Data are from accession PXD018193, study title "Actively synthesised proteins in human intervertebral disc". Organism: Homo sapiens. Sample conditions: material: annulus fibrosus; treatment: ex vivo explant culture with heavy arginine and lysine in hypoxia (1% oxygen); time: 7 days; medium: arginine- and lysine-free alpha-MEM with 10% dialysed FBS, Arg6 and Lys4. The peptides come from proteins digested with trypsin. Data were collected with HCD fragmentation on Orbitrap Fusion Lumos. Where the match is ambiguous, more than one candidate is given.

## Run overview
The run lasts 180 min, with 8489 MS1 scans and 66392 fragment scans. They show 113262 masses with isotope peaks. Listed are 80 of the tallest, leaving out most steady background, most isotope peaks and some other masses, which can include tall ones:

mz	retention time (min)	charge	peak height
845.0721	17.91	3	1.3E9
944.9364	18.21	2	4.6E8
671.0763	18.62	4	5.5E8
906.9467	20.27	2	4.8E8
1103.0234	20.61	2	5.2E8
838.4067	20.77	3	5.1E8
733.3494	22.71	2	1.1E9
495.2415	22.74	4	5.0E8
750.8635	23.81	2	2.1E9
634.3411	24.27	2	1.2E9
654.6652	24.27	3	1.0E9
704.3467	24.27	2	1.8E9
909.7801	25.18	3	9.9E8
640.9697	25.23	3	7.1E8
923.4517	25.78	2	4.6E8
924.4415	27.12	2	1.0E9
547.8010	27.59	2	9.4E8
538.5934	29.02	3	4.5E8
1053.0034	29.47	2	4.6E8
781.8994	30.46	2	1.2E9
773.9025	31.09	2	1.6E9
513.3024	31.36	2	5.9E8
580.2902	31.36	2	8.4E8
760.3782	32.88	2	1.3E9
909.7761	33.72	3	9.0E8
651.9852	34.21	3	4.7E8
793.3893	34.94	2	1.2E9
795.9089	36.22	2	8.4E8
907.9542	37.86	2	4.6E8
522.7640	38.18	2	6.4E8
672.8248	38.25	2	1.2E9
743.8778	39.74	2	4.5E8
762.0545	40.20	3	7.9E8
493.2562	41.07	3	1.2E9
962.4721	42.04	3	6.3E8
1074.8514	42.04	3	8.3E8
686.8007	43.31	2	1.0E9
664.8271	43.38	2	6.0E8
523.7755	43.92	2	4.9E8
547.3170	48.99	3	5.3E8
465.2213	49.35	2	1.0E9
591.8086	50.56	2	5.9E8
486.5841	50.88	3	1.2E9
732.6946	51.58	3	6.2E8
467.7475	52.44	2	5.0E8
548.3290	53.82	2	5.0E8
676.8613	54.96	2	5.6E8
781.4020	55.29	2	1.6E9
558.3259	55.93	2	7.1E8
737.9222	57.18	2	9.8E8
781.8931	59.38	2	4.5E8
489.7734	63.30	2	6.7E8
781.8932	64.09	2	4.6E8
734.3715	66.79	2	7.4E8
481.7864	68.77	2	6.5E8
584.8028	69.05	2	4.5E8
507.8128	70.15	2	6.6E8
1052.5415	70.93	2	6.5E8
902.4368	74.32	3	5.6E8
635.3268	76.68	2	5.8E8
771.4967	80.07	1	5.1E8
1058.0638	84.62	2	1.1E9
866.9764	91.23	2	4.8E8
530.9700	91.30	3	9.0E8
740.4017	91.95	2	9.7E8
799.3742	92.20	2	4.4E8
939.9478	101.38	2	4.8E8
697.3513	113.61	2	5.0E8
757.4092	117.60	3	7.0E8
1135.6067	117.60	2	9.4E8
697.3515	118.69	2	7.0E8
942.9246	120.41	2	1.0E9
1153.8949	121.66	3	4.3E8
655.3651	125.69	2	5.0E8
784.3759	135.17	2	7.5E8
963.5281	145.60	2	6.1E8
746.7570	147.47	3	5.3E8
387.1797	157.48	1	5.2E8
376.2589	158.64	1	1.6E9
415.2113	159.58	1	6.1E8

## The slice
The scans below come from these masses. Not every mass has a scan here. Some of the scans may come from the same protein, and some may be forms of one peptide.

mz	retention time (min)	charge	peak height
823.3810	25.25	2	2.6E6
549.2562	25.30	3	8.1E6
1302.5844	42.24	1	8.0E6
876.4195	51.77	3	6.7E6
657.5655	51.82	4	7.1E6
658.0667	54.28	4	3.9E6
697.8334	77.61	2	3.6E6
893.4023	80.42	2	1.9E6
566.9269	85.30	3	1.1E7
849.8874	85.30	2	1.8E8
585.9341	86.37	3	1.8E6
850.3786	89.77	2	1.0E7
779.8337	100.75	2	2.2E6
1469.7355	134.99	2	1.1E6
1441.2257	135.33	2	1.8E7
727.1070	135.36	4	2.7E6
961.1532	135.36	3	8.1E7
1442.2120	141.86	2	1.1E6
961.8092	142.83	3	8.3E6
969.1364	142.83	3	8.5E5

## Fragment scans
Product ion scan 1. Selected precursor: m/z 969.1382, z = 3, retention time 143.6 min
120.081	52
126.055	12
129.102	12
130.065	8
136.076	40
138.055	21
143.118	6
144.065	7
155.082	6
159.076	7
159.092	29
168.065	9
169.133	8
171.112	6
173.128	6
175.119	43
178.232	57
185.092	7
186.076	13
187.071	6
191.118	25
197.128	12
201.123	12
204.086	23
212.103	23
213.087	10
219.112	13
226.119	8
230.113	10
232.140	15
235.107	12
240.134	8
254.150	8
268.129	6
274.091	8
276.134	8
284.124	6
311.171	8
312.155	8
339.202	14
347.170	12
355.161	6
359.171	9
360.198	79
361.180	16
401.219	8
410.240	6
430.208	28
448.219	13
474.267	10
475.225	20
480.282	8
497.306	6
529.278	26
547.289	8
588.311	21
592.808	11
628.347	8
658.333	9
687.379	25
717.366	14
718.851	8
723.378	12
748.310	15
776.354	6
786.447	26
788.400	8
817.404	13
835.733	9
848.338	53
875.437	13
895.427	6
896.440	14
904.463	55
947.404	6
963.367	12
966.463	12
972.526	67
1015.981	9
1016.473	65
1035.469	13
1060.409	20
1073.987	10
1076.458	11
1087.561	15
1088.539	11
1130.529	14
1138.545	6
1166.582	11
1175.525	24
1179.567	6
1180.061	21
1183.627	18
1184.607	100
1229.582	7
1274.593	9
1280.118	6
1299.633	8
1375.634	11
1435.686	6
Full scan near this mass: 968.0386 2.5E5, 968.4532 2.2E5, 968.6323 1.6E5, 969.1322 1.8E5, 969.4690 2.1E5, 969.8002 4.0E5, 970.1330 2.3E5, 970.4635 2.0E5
Annotated peaks:
F immonium 120.081
W immonium 159.092
y1 175.119
a2 191.118
b2 219.112
y2 232.140
internal-PEG 284.124
b3 347.170
y3 360.198
b4-H2O 430.208
b4 448.219
b5-H2O 529.278
b5 547.289
b6-H2O 628.347
y14^2 817.404
y24^3 896.440
y18^2 1016.473
y19^2 1073.987
y20^2 1130.529
y21^2 1180.061
y23^2 1280.118
Matches: {"AFQTVVLDPEGDAQIDPNWVVLNQGR plus an aluminium ion in place of three protons (+23.958 Da), site not determined": "tentative"}
From: Cartilage oligomeric matrix protein (COMP, P49747), if the peptide is right

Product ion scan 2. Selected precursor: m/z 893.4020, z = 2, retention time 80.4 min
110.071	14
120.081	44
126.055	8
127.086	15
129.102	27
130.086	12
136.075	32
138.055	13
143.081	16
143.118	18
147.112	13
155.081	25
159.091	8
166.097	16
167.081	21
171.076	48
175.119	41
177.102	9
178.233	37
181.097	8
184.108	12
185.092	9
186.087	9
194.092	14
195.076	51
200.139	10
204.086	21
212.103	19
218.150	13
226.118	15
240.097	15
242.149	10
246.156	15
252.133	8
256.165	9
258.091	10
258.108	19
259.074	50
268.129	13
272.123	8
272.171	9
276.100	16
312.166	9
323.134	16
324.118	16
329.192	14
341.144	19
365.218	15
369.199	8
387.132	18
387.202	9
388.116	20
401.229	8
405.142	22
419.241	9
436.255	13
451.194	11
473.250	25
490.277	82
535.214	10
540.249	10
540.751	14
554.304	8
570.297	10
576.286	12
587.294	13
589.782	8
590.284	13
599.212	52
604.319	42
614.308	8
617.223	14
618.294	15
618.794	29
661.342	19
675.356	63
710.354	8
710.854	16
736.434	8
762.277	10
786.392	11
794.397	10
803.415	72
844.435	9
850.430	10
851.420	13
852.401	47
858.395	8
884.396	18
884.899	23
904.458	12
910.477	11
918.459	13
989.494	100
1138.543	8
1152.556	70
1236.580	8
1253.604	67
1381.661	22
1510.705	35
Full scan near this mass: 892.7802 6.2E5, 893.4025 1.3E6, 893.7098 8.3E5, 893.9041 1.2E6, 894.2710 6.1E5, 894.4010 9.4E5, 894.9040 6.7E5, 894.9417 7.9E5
Annotated peaks:
F immonium 120.081
Y immonium 136.075
W immonium 159.091
internal-AN 186.087
b2-CH4SO 212.103
internal-EQ-H2O 240.097
y2 246.156
b2-H2O 258.091
internal-EQ 258.108
b2-NH3 259.074
b2 276.100
b3-CH4SO 341.144
b3-H2O 387.132
b3-NH3 388.116
internal-PFR 401.229
b3 405.142
internal-TYW 451.194
y4-NH3 473.250
y4 490.277
y5-NH3 587.294
y5 604.319
b5-NH3 617.223
y10-H2O^2 618.294
y10-NH3^2 618.794
y6 675.356
y7-NH3 786.392
y7 803.415
precursor-H2O^2 884.396
precursor-H2O^2 isotope 884.899
y8 989.494
y9 1152.556
y10-NH3 1236.580
y10 1253.604
y11 1381.661
y12 1510.705
Matches: {"QM(+15.99)EQTYWQANPFRA": "firm"}
From: Cartilage oligomeric matrix protein (COMP, P49747)

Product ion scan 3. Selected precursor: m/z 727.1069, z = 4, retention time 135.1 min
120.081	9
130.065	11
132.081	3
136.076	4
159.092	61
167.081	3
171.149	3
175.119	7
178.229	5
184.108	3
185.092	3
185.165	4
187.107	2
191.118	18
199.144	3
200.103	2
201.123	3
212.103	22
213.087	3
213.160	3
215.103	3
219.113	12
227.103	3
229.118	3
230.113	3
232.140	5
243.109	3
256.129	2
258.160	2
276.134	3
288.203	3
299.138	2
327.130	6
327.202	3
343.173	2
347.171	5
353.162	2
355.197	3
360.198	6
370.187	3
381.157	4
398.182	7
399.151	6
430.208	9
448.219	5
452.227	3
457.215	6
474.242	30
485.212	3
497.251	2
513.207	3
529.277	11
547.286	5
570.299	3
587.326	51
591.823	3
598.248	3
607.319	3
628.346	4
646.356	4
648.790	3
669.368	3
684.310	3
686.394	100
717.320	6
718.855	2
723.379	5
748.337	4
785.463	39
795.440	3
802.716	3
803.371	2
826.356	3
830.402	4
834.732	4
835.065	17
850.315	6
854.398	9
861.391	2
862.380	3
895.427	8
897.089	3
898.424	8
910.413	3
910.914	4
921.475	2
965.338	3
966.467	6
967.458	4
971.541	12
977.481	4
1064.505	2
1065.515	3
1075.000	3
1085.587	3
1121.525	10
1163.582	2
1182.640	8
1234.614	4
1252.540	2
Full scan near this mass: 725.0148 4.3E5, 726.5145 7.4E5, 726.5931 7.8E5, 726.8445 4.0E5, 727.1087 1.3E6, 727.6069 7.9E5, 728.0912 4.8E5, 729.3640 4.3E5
Annotated peaks:
F immonium 120.081
W immonium 159.092
internal-VV-CO 171.149
y1 175.119
internal-PN-CO 184.108
internal-DP-CO 185.092
internal-VL-CO 185.165
a2 191.118
internal-VV 199.144
internal-AQ 200.103
internal-TV 201.123
internal-PN 212.103
internal-DP 213.087
internal-VL 213.160
b2 219.113
internal-PE 227.103
internal-ID 229.118
internal-QT 230.113
y2 232.140
internal-NQ 243.109
internal-FQ 276.134
internal-DPN 327.130
internal-VLN 327.202
y3-NH3 343.173
b3 347.171
y3 360.198
internal-PNW 398.182
internal-PEGD 399.151
b4-H2O 430.208
b4 448.219
y4-NH3 457.215
y4 474.242
internal-PNWV 497.251
internal-DPNW 513.207
b5-H2O 529.277
b5 547.286
y5-NH3 570.299
y5 587.326
y10^2 591.823
internal-PEGDAQ 598.248
b6-H2O 628.346
b6 646.356
y6-NH3 669.368
y6 686.394
y7 785.463
b8 898.424
y8 971.541
y9 1085.587
y20-H2O^2 1121.525
y10 1182.640
Matches: {"AFQTVVLDPEGDAQIDPNWVVLNQGR and an aluminium ion in place of three protons (+23.958 Da), position not fixed by the fragments": "good"}
From: Cartilage oligomeric matrix protein (COMP, P49747)

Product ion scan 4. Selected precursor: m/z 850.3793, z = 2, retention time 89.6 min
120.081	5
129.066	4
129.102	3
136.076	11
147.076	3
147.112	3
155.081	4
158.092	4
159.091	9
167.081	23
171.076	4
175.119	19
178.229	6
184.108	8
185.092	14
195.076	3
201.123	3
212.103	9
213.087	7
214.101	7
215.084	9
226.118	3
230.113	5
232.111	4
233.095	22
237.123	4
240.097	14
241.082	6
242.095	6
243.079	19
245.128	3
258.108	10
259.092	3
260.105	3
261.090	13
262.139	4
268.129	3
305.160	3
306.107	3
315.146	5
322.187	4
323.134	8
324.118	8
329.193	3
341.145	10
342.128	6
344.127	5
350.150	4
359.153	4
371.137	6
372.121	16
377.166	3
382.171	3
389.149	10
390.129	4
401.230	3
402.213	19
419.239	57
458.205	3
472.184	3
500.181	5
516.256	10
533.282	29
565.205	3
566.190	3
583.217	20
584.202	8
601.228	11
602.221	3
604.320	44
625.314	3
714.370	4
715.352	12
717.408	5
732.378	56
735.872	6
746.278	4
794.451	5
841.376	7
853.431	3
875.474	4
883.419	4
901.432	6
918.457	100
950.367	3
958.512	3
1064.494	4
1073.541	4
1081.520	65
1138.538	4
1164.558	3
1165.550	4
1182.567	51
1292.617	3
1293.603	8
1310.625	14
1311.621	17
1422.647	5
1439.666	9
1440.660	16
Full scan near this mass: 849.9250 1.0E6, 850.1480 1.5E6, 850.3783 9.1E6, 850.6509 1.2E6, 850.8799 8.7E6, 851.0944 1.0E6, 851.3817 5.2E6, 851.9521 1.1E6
Annotated peaks:
F immonium 120.081
Y immonium 136.076
y1-NH3 158.092
W immonium 159.091
y1 175.119
internal-NP-CO 184.108
internal-NP 212.103
internal-QT 230.113
a2 233.095
internal-EQ-H2O 240.097
b2-H2O 243.079
internal-PF 245.128
internal-EQ 258.108
b2 261.090
y2-NH3 305.160
internal-WQ 315.146
y2 322.187
internal-EQT-H2O 341.145
internal-YW 350.150
internal-EQT 359.153
internal-MEQ-H2O 371.137
b3-H2O 372.121
internal-MEQ 389.149
b3 390.129
y3-H2O 401.230
y3-NH3 402.213
y3 419.239
b4-H2O 500.181
y4-NH3 516.256
y4 533.282
b5-H2O 601.228
y5 604.320
y6-NH3 715.352
y6 732.378
precursor-H2O^2 841.376
y7-NH3 901.432
y7 918.457
b7-H2O 950.367
y8-NH3 1064.494
y8 1081.520
y9-H2O 1164.558
y9-NH3 1165.550
y9 1182.567
y10-H2O 1292.617
y10-NH3 1293.603
y10 1310.625
y10 isotope 1311.621
y11-NH3 1422.647
y11 1439.666
Matches: {"Q(+0.98)MEQTYWQANPFR": "fair", "QMEQ(+0.98)TYWQANPFR": "speculative"}
From: Cartilage oligomeric matrix protein (COMP, P49747)

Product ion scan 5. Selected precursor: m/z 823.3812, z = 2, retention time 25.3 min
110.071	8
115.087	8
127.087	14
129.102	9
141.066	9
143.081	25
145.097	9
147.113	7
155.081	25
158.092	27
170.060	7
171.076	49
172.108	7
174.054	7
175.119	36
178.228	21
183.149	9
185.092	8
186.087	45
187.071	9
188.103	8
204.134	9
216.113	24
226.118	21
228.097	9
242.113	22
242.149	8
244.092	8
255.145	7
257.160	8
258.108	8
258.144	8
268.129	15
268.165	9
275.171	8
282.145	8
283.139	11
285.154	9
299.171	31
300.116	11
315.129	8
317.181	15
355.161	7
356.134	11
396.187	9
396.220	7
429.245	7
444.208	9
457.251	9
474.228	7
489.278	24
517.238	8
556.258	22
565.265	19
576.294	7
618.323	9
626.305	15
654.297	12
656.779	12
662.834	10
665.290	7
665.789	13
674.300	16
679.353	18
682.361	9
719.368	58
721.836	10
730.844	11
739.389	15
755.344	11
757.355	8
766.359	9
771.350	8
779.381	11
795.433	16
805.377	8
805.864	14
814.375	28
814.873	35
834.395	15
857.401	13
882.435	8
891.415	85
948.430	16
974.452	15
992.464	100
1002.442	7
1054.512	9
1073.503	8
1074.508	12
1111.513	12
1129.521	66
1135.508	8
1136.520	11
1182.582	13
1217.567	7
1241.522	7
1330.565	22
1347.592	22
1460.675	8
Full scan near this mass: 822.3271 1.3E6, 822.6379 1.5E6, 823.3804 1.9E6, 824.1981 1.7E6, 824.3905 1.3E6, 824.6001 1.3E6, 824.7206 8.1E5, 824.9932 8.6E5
Annotated peaks:
H immonium 110.071
a2 158.092
y1 175.119
b2 186.087
y2-NH3 257.160
b3-NH3 282.145
b3 299.171
internal-W(+31.99)H 356.134
internal-ESQV 444.208
y4 489.278
b4 517.238
y10-H2O^2 556.258
y10^2 565.265
y5 618.323
a5 626.305
b5 654.297
y11-H2O^2 665.290
y11-NH3^2 665.789
y11^2 674.300
y6 719.368
y12-H2O^2 721.836
y12^2 730.844
b6 755.344
y13-H2O^2 757.355
y13^2 766.359
precursor-H2O^2 814.375
precursor-NH3^2 814.873
y7 834.395
y8 891.415
y9-H2O 974.452
y9 992.464
y10-H2O 1111.513
y10 1129.521
y11-NH3 1330.565
y11 1347.592
y12 1460.675
Matches: {"NALW(+31.99)HTGDTESQVR": "good"}
From: Cartilage oligomeric matrix protein (COMP, P49747)

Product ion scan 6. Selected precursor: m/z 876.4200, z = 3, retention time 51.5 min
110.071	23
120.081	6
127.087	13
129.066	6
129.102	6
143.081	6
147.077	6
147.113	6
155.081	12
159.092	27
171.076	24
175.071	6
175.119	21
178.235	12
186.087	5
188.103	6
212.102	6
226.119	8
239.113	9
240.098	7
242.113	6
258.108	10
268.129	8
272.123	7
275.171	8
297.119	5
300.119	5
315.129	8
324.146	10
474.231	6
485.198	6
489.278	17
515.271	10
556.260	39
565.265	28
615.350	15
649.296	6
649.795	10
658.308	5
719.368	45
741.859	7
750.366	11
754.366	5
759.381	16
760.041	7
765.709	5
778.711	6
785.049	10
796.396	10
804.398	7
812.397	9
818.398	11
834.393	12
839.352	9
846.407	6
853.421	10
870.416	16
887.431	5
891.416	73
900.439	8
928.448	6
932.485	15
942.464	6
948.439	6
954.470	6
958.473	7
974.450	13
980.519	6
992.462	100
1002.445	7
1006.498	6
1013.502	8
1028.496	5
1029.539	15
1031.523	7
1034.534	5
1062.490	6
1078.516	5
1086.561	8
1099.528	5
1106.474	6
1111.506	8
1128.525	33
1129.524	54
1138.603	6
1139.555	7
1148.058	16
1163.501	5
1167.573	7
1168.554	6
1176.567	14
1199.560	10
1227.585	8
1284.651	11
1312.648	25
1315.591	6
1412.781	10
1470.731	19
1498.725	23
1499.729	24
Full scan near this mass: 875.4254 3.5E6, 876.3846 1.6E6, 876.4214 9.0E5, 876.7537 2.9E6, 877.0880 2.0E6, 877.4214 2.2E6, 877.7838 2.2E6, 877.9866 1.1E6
Compared with scan 5, this peptide measures about 981.49 Da heavier. Recurring here: scan 5's y1, y4, y6, y7, y8, y9, y10 and y10^2. Moved by the same mass: scan 5's b4 to 1498.725 (b14 here).
Annotated peaks:
H immonium 110.071
internal-GP-CO 127.087
a2 147.077
internal-GP 155.081
W immonium 159.092
b2 175.071
y1 175.119
internal-GPG 212.102
internal-HT 239.113
b3-H2O 258.108
b4-H2O 315.129
internal-WH 324.146
y4 489.278
b11-NH3^2 556.260
y10^2 565.265
y11-H2O^2 649.296
y11-NH3^2 649.795
y11^2 658.308
y6 719.368
y13^2 750.366
b15^2 818.398
y7 834.393
precursor-H2O^3 870.416
y8 891.416
y16^2 942.464
y9-H2O 974.450
y9 992.462
y17^2 1006.498
b10 1013.502
y19^2 1099.528
b11-NH3 1111.506
b11 1128.525
y10 1129.524
y20^2 1148.058
y21-H2O^2 1167.573
y21^2 1176.567
b12 1199.560
a13 1284.651
b13 1312.648
y11 1315.591
a14 1470.731
b14 1498.725
y13 1499.729
Matches: {"SSTGPGEQLRN(+0.98)ALWHTGDTESQVR": "firm"}
From: Cartilage oligomeric matrix protein (COMP, P49747)

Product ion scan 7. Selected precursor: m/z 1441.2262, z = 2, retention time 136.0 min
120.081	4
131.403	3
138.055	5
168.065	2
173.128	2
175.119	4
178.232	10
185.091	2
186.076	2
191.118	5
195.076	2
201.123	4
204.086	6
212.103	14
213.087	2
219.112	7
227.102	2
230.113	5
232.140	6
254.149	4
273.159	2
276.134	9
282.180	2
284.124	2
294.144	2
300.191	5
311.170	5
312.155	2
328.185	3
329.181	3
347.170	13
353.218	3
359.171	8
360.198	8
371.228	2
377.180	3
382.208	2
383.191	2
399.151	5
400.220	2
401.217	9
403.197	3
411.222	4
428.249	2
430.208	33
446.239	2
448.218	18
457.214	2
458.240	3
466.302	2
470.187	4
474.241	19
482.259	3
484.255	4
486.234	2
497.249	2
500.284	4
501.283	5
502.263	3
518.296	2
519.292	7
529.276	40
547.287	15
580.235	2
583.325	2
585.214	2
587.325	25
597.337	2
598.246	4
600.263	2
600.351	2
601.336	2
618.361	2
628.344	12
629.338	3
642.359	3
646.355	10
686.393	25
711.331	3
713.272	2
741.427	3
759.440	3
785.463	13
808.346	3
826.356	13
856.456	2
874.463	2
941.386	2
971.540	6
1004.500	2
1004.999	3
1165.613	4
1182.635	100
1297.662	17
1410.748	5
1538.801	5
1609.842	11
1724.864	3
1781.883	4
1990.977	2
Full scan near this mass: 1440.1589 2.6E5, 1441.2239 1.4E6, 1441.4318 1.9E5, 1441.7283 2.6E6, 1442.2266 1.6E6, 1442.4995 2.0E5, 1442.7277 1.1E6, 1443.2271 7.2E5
Compared with scan 3, the neutral mass is about 23.96 Da lighter. Shared peaks include that scan's y2, y3, y4, y5, y6, y7, y8 and y10. Shifted by that mass: scan 3's b8 to 874.463.
Annotated peaks:
F immonium 120.081
internal-TV-CO 173.128
y1 175.119
internal-DP-CO 185.091
a2 191.118
internal-TV 201.123
internal-PN 212.103
internal-DP 213.087
b2 219.112
internal-PE 227.102
internal-QT 230.113
y2 232.140
internal-FQ 276.134
internal-TVV-H2O 282.180
internal-PEG 284.124
internal-TVV 300.191
internal-QTV-H2O 311.170
internal-VLD 328.185
internal-QTV 329.181
b3 347.170
internal-FQT-H2O 359.171
y3 360.198
internal-FQT 377.180
internal-DPEG 399.151
internal-QTVV 428.249
b4-H2O 430.208
b4 448.218
y4-NH3 457.214
internal-PEGDA 470.187
y4 474.241
internal-PNWV 497.249
a5 519.292
b5-H2O 529.276
b5 547.287
y5 587.325
internal-PEGDAQ 598.246
a6 618.361
b6-H2O 628.344
b6 646.355
y6 686.393
b7-H2O 741.427
b7 759.440
y7 785.463
b8-H2O 856.456
b8 874.463
y8 971.540
y18^2 1004.500
y18^2 isotope 1004.999
y10-NH3 1165.613
y10 1182.635
y11 1297.662
y12 1410.748
y13 1538.801
y14 1609.842
y15 1724.864
y16 1781.883
Matches: {"AFQTVVLDPEGDAQIDPNWVVLNQGR": "firm"}
From: Cartilage oligomeric matrix protein (COMP, P49747)

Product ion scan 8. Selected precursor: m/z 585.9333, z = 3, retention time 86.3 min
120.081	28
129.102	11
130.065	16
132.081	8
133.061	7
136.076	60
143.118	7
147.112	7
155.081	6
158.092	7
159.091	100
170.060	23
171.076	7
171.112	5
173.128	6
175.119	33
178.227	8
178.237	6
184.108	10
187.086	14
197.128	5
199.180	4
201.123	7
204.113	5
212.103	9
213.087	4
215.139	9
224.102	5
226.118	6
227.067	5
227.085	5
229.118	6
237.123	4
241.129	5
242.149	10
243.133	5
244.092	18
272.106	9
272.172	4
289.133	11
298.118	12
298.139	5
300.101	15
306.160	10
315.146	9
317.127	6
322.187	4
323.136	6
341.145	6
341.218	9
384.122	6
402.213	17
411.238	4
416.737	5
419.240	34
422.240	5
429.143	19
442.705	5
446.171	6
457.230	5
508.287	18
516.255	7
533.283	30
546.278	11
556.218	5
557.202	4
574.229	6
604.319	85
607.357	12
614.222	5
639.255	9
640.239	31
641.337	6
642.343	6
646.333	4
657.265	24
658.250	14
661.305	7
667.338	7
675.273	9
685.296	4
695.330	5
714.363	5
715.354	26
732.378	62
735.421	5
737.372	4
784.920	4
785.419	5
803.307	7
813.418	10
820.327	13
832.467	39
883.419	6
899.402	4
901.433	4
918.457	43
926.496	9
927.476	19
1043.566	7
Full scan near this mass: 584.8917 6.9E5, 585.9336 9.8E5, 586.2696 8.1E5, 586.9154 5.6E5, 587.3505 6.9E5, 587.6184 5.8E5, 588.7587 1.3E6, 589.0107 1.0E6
Annotated peaks:
F immonium 120.081
Y immonium 136.076
a1 158.092
W immonium 159.091
y1 175.119
internal-NP-CO 184.108
internal-NP 212.103
a2 289.133
b2-NH3 300.101
internal-WQ 315.146
b2 317.127
y2 322.187
y3-NH3 402.213
y3 419.240
b3-NH3 429.143
b3 446.171
y4-NH3 516.255
y4 533.283
b4-H2O 556.218
b4-NH3 557.202
b4 574.229
y5 604.319
b5-H2O 657.265
b5-NH3 658.250
b5 675.273
y6-NH3 715.354
y6 732.378
b6-H2O 820.327
y7-NH3 901.433
y7 918.457
Matches: {"(+57.02)-QMEQTYWQANPFR": "tentative", "QM(+57.02)EQTYWQANPFR": "speculative"}
From: Cartilage oligomeric matrix protein (COMP, P49747), if the peptide is right

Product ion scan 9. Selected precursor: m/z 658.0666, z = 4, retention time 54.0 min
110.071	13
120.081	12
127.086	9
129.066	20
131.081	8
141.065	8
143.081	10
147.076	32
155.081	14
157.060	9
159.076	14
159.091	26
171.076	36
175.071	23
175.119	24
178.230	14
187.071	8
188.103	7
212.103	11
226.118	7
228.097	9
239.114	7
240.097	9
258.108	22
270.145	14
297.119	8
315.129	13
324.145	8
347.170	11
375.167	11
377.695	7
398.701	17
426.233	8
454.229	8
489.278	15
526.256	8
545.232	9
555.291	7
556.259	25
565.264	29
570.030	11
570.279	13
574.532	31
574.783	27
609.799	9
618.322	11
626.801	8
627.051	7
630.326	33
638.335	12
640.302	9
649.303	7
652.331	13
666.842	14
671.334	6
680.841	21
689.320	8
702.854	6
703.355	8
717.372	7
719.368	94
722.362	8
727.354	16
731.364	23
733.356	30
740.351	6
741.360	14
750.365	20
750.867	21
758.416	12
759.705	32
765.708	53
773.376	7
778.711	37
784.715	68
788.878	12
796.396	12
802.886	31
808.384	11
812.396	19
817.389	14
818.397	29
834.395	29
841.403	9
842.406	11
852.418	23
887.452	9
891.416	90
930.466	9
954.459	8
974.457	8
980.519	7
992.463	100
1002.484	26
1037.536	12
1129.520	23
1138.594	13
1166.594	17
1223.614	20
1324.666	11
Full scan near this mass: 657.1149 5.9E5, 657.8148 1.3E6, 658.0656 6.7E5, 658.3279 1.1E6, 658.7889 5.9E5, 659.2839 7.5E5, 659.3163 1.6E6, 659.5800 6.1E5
Annotated peaks:
H immonium 110.071
internal-GP-CO 127.086
internal-TG-CO 131.081
internal-TG-H2O 141.065
a2 147.076
internal-GP 155.081
b2-H2O 157.060
internal-TG 159.076
W immonium 159.091
b2 175.071
y1 175.119
internal-GE 187.071
internal-GPG 212.103
internal-HT 239.114
b3-H2O 258.108
b4-H2O 315.129
internal-WH 324.145
y4 489.278
b11-NH3^2 556.259
y10^2 565.264
y5 618.322
y11-H2O^2 649.303
y17^3 671.334
y6 719.368
y19^3 733.356
b14-NH3^2 741.360
y13^2 750.365
y13^2 isotope 750.867
y20^3 765.708
y21^3 784.715
b15^2 818.397
y7 834.395
y8 891.416
y9-H2O 974.457
y9 992.463
y10 1129.520
Matches: {"SSTGPGEQLRN(+0.98)ALWHTGDTESQVR selected as M+2": "fair", "SSTGPGEQ(+0.98)LRNALWHTGDTESQVR selected as M+2": "speculative"}
From: Cartilage oligomeric matrix protein (COMP, P49747)

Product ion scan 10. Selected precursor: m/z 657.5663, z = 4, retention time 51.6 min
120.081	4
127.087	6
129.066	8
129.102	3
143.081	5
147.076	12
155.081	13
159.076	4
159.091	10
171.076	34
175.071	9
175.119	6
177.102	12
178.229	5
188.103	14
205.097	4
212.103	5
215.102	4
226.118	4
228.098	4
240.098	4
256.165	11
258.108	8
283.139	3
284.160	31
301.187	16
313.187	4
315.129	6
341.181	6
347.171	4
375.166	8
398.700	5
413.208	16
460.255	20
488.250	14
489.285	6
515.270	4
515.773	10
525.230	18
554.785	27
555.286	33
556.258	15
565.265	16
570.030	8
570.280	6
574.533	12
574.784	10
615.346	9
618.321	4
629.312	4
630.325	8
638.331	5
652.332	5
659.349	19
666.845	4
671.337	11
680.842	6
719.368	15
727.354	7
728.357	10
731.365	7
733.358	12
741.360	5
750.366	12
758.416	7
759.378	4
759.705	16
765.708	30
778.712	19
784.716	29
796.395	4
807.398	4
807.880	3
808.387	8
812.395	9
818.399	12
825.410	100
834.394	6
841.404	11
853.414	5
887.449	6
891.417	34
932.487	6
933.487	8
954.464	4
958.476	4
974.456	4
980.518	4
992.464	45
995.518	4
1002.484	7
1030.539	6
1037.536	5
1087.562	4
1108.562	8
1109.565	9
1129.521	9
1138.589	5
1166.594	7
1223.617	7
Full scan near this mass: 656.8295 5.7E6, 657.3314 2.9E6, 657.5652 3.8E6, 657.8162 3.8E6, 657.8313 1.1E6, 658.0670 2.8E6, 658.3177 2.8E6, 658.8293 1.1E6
Same neutral mass as scan 6, at another charge and at about the same time. Recurring here: scan 6's y1, y6, y7, y8, y9, y10, y10^2 and y13^2.
Annotated peaks:
a2 147.076
W immonium 159.091
b2 175.071
y1 175.119
internal-GPG 212.103
b3-H2O 258.108
b4-H2O 315.129
b11-NH3^2 556.258
y10^2 565.265
y5 618.321
y17^3 671.337
y6 719.368
y19^3 733.358
b14-NH3^2 741.360
y13^2 750.366
y20^3 765.708
y21^3 784.716
y14^2 807.880
b15^2 818.399
y7 834.394
y8 891.417
y9-H2O 974.456
y9 992.464
y10 1129.521
Matches: {"SSTGPGEQLRN(+0.98)ALWHTGDTESQVR": "good", "SSTGPGEQ(+0.98)LRNALWHTGDTESQVR": "speculative"}
From: Cartilage oligomeric matrix protein (COMP, P49747)

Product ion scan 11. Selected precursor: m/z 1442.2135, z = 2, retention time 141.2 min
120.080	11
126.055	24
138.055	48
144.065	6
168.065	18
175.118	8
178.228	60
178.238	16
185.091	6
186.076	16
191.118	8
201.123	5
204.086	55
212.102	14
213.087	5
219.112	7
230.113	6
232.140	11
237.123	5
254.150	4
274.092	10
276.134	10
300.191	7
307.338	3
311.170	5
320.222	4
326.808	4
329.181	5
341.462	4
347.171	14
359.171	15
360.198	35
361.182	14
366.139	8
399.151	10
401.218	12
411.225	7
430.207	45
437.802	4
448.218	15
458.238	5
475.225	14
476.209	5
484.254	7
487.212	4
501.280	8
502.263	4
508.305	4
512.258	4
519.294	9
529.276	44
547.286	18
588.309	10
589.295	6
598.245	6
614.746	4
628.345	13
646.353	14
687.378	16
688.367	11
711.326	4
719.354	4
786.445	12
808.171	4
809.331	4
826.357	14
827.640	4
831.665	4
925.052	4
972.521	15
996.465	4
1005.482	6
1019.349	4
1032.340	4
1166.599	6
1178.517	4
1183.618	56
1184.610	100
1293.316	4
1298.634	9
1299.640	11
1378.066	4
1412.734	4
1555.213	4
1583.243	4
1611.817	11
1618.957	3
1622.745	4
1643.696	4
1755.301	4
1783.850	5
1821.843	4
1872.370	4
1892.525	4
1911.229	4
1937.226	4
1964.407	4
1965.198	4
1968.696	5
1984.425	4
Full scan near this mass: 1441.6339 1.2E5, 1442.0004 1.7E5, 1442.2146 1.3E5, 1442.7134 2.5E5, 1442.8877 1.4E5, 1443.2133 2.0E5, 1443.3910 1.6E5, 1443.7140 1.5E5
Compared with scan 7, this peptide measures about 1.97 Da heavier. Recurring here: scan 7's b2, b3, b4, b5, b6, y1, y2 and y3. Moved by the same mass, divided by the ion's charge: scan 7's y10 to 1184.610, y11 to 1299.640, y14 to 1611.817, y16 to 1783.850, y18^2 to 1005.482.
Annotated peaks:
F immonium 120.080
y1 175.118
internal-DP-CO 185.091
a2 191.118
internal-TV 201.123
internal-QT-H2O 212.102
internal-DP 213.087
b2 219.112
internal-QT 230.113
y2 232.140
internal-FQ 276.134
internal-TVV 300.191
internal-QTV-H2O 311.170
internal-QTV 329.181
b3 347.171
y3 360.198
internal-DPEG 399.151
b4-H2O 430.207
b4 448.218
y4 475.225
a5 519.294
b5-H2O 529.276
b5 547.286
y5 588.309
internal-PEGDAQ 598.245
b6-H2O 628.345
b6 646.353
y6 687.378
y7 786.445
y8 972.521
y18-H2O^2 996.465
y18^2 1005.482
y10 1184.610
y11 1299.640
y14 1611.817
y16 1783.850
Matches: {"AFQTVVLDPEGDAQIDPN(+0.98)WVVLN(+0.98)QGR": "tentative", "AFQTVVLDPEGDAQ(+0.98)IDPNWVVLN(+0.98)QGR": "speculative", "AFQTVVLDPEGDAQIDPN(+0.98)WVVLNQ(+0.98)GR": "speculative"}
From: Cartilage oligomeric matrix protein (COMP, P49747)

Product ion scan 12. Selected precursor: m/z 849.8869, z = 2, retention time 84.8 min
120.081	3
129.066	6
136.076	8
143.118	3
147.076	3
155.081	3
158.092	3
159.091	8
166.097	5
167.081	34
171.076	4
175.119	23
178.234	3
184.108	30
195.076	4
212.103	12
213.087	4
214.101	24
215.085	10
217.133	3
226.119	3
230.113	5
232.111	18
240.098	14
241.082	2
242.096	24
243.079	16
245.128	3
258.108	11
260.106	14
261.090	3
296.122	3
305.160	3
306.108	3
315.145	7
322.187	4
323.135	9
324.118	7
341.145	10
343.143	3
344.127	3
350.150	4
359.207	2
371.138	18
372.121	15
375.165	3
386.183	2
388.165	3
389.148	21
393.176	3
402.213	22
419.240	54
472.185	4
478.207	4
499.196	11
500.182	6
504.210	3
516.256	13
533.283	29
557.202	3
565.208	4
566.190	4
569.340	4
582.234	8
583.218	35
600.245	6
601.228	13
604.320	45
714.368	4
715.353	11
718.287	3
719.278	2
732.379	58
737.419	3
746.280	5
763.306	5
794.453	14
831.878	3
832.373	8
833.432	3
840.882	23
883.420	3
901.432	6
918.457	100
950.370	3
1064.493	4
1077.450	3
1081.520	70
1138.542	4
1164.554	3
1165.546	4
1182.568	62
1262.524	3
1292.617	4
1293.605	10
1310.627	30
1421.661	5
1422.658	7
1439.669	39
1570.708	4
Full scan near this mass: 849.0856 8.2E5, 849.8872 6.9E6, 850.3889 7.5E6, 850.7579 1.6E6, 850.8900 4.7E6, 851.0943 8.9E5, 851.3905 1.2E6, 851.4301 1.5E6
Annotated peaks:
F immonium 120.081
Y immonium 136.076
y1-NH3 158.092
W immonium 159.091
y1 175.119
internal-NP-CO 184.108
internal-NP 212.103
internal-PF-CO 217.133
internal-QT 230.113
a2 232.111
internal-EQ-H2O 240.098
b2-H2O 242.096
b2-NH3 243.079
internal-PF 245.128
internal-EQ 258.108
b2 260.106
internal-ME 261.090
y2-NH3 305.160
internal-WQ 315.145
y2 322.187
internal-YW 350.150
b3-H2O 371.138
b3-NH3 372.121
internal-QTY-H2O 375.165
internal-WQA 386.183
b3 389.148
internal-QTY 393.176
y3-NH3 402.213
y3 419.240
internal-YWQ 478.207
b4-H2O 499.196
b4-NH3 500.182
y4-NH3 516.256
y4 533.283
b5-H2O 600.245
b5-NH3 601.228
y5 604.320
y6-NH3 715.353
y6 732.379
b6-H2O 763.306
precursor-H2O^2 840.882
y7-NH3 901.432
y7 918.457
b7-NH3 950.370
y8-NH3 1064.493
b8-H2O 1077.450
y8 1081.520
y9-H2O 1164.554
y9-NH3 1165.546
y9 1182.568
b10-H2O 1262.524
y10-H2O 1292.617
y10-NH3 1293.605
y10 1310.627
y11-H2O 1421.661
y11-H2O isotope 1422.658
y11 1439.669
y12 1570.708
Matches: {"QMEQTYWQANPFR": "firm"}
From: Cartilage oligomeric matrix protein (COMP, P49747)

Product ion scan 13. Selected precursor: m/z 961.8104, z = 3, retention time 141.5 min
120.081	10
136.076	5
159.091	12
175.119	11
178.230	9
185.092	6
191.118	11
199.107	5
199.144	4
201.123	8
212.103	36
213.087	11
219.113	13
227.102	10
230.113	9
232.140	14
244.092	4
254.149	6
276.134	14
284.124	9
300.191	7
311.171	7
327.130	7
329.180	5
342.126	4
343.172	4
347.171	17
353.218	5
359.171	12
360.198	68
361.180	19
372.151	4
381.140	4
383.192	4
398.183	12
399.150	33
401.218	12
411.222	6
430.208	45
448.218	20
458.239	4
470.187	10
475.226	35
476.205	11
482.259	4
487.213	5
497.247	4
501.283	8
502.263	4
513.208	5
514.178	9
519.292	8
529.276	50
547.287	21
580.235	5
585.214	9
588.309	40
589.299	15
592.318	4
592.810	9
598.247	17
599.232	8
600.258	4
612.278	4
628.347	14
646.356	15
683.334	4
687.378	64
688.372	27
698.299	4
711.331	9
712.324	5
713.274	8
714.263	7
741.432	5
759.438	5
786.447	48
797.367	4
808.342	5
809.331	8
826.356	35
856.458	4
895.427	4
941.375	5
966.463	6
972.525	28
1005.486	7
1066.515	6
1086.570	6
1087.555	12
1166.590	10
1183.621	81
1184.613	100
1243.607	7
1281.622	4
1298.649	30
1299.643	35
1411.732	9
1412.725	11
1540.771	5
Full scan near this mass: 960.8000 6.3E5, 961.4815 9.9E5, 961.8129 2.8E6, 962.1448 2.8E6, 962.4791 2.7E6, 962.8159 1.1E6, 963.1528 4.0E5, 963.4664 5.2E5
Relative to scan 7, this peptide measures about 1.97 Da heavier. Shared peaks include that scan's b3, b4, b5, b6, b7, y1, y2 and y3. Shifted by that mass, divided by the ion's charge: that scan's y13 to 1540.771, y18^2 to 1005.486.
Annotated peaks:
F immonium 120.081
W immonium 159.091
y1 175.119
internal-DP-CO 185.092
a2 191.118
internal-PE-CO 199.107
internal-VV 199.144
internal-TV 201.123
internal-PN 212.103
internal-DP 213.087
b2 219.113
internal-PE 227.102
internal-QT 230.113
y2 232.140
internal-N(+0.98)Q 244.092
internal-FQ 276.134
internal-PEG 284.124
internal-TVV 300.191
internal-QTV-H2O 311.171
internal-DPN 327.130
internal-QTV 329.180
y3-NH3 343.172
b3 347.171
y3 360.198
internal-PNW 398.183
internal-DPEG 399.150
b4-H2O 430.208
b4 448.218
internal-PEGDA 470.187
y4 475.226
internal-PNWV 497.247
internal-DPNW 513.208
a5 519.292
b5-H2O 529.276
b5 547.287
y5 588.309
y10^2 592.318
internal-PEGDAQ(+0.98) 599.232
b6-H2O 628.347
b6 646.356
y6 687.378
b7-H2O 741.432
b7 759.438
y7 786.447
b8-H2O 856.458
y8 972.525
y18^2 1005.486
y9 1086.570
y10-NH3 1166.590
y10 1183.621
y11-NH3 1281.622
y11 1298.649
y11 isotope 1299.643
y12 1411.732
y12 isotope 1412.725
y13 1540.771
Matches: {"AFQTVVLDPEGDAQ(+0.98)IDPNWVVLN(+0.98)QGR": "fair", "AFQTVVLDPEGDAQ(+0.98)IDPNWVVLNQ(+0.98)GR": "speculative"}
From: Cartilage oligomeric matrix protein (COMP, P49747)

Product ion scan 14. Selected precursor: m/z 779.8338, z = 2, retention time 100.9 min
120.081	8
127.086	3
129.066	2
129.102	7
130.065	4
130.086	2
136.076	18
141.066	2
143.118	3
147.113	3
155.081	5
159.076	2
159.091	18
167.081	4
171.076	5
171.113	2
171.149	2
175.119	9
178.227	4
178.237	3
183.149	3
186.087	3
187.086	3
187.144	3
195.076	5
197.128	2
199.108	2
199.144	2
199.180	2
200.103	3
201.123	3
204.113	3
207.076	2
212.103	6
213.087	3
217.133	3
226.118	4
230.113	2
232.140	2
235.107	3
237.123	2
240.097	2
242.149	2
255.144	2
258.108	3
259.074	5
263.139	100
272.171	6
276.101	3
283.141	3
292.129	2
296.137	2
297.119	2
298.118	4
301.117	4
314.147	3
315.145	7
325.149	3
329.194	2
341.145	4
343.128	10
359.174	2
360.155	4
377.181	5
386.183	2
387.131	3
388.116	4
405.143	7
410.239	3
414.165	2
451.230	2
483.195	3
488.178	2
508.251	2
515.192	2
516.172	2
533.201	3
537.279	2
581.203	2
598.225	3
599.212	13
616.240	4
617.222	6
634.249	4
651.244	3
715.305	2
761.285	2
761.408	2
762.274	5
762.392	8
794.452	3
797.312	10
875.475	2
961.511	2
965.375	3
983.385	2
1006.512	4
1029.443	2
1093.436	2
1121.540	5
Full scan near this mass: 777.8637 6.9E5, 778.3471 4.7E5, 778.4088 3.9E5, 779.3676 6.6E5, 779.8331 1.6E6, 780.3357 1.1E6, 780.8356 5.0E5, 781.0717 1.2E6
Relative to scan 2, this peptide measures about 227.14 Da lighter. The peaks in common include scan 2's b2 and b3. Moved by the same mass: that scan's y4 to 263.139 (y2 here), y5 to 377.181 (y3 here).
Annotated peaks:
F immonium 120.081
Y immonium 136.076
W immonium 159.091
internal-AN 186.087
internal-QA 200.103
b2-CH4SO 212.103
internal-QT 230.113
internal-EQ-H2O 240.097
internal-EQ 258.108
b2-NH3 259.074
y2 263.139
b2 276.101
internal-ANP 283.141
internal-QAN 314.147
internal-WQ 315.145
b3-CH4SO 341.145
y3-NH3 360.155
y3 377.181
internal-WQA 386.183
b3-H2O 387.131
b3-NH3 388.116
b3 405.143
b4-H2O 515.192
b4-NH3 516.172
b4 533.201
b5-H2O 616.240
b5-NH3 617.222
b5 634.249
b6 797.312
b7-H2O 965.375
b7 983.385
b8-H2O 1093.436
Matches: {"QM(+15.99)EQTYWQANPF": "firm"}
From: Cartilage oligomeric matrix protein (COMP, P49747)

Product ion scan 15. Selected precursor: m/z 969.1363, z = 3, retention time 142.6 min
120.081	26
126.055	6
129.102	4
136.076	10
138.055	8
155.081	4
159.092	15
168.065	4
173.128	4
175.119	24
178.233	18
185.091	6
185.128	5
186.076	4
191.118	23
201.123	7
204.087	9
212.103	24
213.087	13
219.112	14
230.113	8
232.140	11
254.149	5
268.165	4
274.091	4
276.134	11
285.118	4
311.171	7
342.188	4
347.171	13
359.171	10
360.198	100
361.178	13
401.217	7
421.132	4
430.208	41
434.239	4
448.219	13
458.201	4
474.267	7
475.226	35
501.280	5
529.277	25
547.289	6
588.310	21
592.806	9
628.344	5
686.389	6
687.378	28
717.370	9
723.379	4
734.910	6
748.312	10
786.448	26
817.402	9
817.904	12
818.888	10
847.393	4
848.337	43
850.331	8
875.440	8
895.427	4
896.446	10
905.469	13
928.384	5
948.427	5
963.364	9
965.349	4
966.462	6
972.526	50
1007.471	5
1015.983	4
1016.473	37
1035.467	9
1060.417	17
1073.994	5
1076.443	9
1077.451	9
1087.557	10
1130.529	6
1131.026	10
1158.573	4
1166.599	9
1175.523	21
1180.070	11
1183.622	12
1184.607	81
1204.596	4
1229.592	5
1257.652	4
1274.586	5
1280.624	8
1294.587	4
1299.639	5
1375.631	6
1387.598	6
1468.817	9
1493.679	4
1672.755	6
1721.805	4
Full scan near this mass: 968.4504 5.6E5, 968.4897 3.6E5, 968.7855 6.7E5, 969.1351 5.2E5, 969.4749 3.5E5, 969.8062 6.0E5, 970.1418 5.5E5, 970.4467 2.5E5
Annotated peaks:
F immonium 120.081
W immonium 159.092
y1 175.119
a2 191.118
b2 219.112
y2 232.140
y3-H2O 342.188
b3 347.171
y3 360.198
b4-H2O 430.208
b4 448.219
b5-H2O 529.277
b5 547.289
b6-H2O 628.344
y6 686.389
y14^2 817.402
y14^2 isotope 817.904
y18-H2O^2 1007.471
y18^2 1016.473
y19^2 1073.994
y20^2 1130.529
y20^2 isotope 1131.026
y21^2 1180.070
y22^2 1229.592
Matches: {"AFQTVVLDPEGDAQIDPNWVVLNQGR with an aluminium ion in place of three protons (+23.958 Da) (unlocalised)": "tentative"}
From: Cartilage oligomeric matrix protein (COMP, P49747), if the peptide is right

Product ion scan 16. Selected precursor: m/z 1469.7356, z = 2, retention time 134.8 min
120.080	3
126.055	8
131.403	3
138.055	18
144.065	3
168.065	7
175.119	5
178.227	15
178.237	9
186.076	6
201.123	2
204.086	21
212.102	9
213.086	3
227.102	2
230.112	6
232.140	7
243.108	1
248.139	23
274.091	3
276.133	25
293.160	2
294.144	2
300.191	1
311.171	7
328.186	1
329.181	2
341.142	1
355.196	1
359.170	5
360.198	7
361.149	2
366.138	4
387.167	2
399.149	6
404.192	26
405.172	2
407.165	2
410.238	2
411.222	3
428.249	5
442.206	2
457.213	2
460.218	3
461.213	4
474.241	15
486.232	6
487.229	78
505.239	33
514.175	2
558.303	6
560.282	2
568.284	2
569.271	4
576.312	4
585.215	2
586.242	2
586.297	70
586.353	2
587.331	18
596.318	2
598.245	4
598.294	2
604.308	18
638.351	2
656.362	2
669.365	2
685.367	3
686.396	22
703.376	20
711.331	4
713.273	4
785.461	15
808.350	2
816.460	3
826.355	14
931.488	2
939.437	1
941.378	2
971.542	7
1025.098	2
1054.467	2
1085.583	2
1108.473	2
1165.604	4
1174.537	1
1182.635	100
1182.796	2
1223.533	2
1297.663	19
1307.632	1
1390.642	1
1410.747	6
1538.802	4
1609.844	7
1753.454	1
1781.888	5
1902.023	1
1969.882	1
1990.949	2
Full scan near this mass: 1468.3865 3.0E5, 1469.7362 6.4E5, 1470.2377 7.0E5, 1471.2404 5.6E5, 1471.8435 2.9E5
Compared with scan 7, the neutral mass is about 57.02 Da heavier. The peaks in common include scan 7's y7, y8, y10, y11, y12, y13, y14 and y16. Shifted by that mass: that scan's b2 to 276.133, b3 to 404.192, b4 to 505.239, b5 to 604.308, b6 to 703.376.
Annotated peaks:
F immonium 120.080
y1 175.119
internal-TV 201.123
internal-PN 212.102
internal-DP 213.086
internal-PE 227.102
internal-QT 230.112
y2 232.140
internal-NQ 243.108
a2 248.139
b2 276.133
internal-TVV 300.191
internal-QTV-H2O 311.171
internal-VLD 328.186
internal-QTV 329.181
y3 360.198
b3-NH3 387.167
internal-DPEG 399.149
b3 404.192
internal-QTVV 428.249
y4-NH3 457.213
y4 474.241
b4-H2O 487.229
b4 505.239
a5 576.312
b5-H2O 586.297
internal-PNWVV 596.318
internal-PEGDAQ 598.245
b5 604.308
y6-NH3 669.365
b6-H2O 685.367
y6 686.396
b6 703.376
y7 785.461
b7 816.460
b8 931.488
y8 971.542
y9 1085.583
y10-NH3 1165.604
y10 1182.635
y11 1297.663
y12 1410.747
y13 1538.802
y14 1609.844
y16 1781.888
y18-NH3 1990.949
Matches: {"(+57.02)-AFQTVVLDPEGDAQIDPNWVVLNQGR": "fair"}
From: Cartilage oligomeric matrix protein (COMP, P49747), if the peptide is right

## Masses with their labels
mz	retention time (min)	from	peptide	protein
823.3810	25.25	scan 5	NALW(+31.99)HTGDTESQVR	COMP
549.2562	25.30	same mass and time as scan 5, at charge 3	NALW(+31.99)HTGDTESQVR	COMP
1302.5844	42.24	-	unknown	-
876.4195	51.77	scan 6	SSTGPGEQLRN(+0.98)ALWHTGDTESQVR	COMP
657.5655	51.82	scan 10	SSTGPGEQLRN(+0.98)ALWHTGDTESQVR (site uncertain)	COMP
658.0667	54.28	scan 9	SSTGPGEQLRN(+0.98)ALWHTGDTESQVR selected as M+2 (uncertain)	COMP
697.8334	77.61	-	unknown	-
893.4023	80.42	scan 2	QM(+15.99)EQTYWQANPFRA	COMP
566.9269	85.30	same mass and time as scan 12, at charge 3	QMEQTYWQANPFR	COMP
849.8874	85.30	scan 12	QMEQTYWQANPFR	COMP
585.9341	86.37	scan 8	(+57.02)-QMEQTYWQANPFR (only a guess)	COMP, if the peptide is right
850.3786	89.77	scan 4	Q(+0.98)MEQTYWQANPFR (site uncertain)	COMP
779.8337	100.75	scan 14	QM(+15.99)EQTYWQANPF	COMP
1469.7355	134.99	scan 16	(+57.02)-AFQTVVLDPEGDAQIDPNWVVLNQGR (uncertain)	COMP, if the peptide is right
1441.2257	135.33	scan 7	AFQTVVLDPEGDAQIDPNWVVLNQGR	COMP
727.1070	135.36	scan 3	AFQTVVLDPEGDAQIDPNWVVLNQGR with an aluminium ion in place of three protons (+23.958 Da); the site is not settled	COMP
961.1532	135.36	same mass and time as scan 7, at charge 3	AFQTVVLDPEGDAQIDPNWVVLNQGR	COMP
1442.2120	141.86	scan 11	AFQTVVLDPEGDAQIDPN(+0.98)WVVLN(+0.98)QGR (site uncertain)	COMP
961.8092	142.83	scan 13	AFQTVVLDPEGDAQ(+0.98)IDPNWVVLN(+0.98)QGR (site uncertain)	COMP
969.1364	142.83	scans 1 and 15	AFQTVVLDPEGDAQIDPNWVVLNQGR + an aluminium ion in place of three protons (+23.958 Da) (site open) (only a guess)	COMP, if the peptide is right

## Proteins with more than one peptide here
- Scans 2, 3, 4, 5, 6, 7, 9, 10, 11, 12, 13 and 14: 6 peptides of Cartilage oligomeric matrix protein (COMP, P49747). These scans cover residues 533-558, 616-629 and 642-665 of its 757 residues. Scans 1, 8, 15 and 16 may belong here too.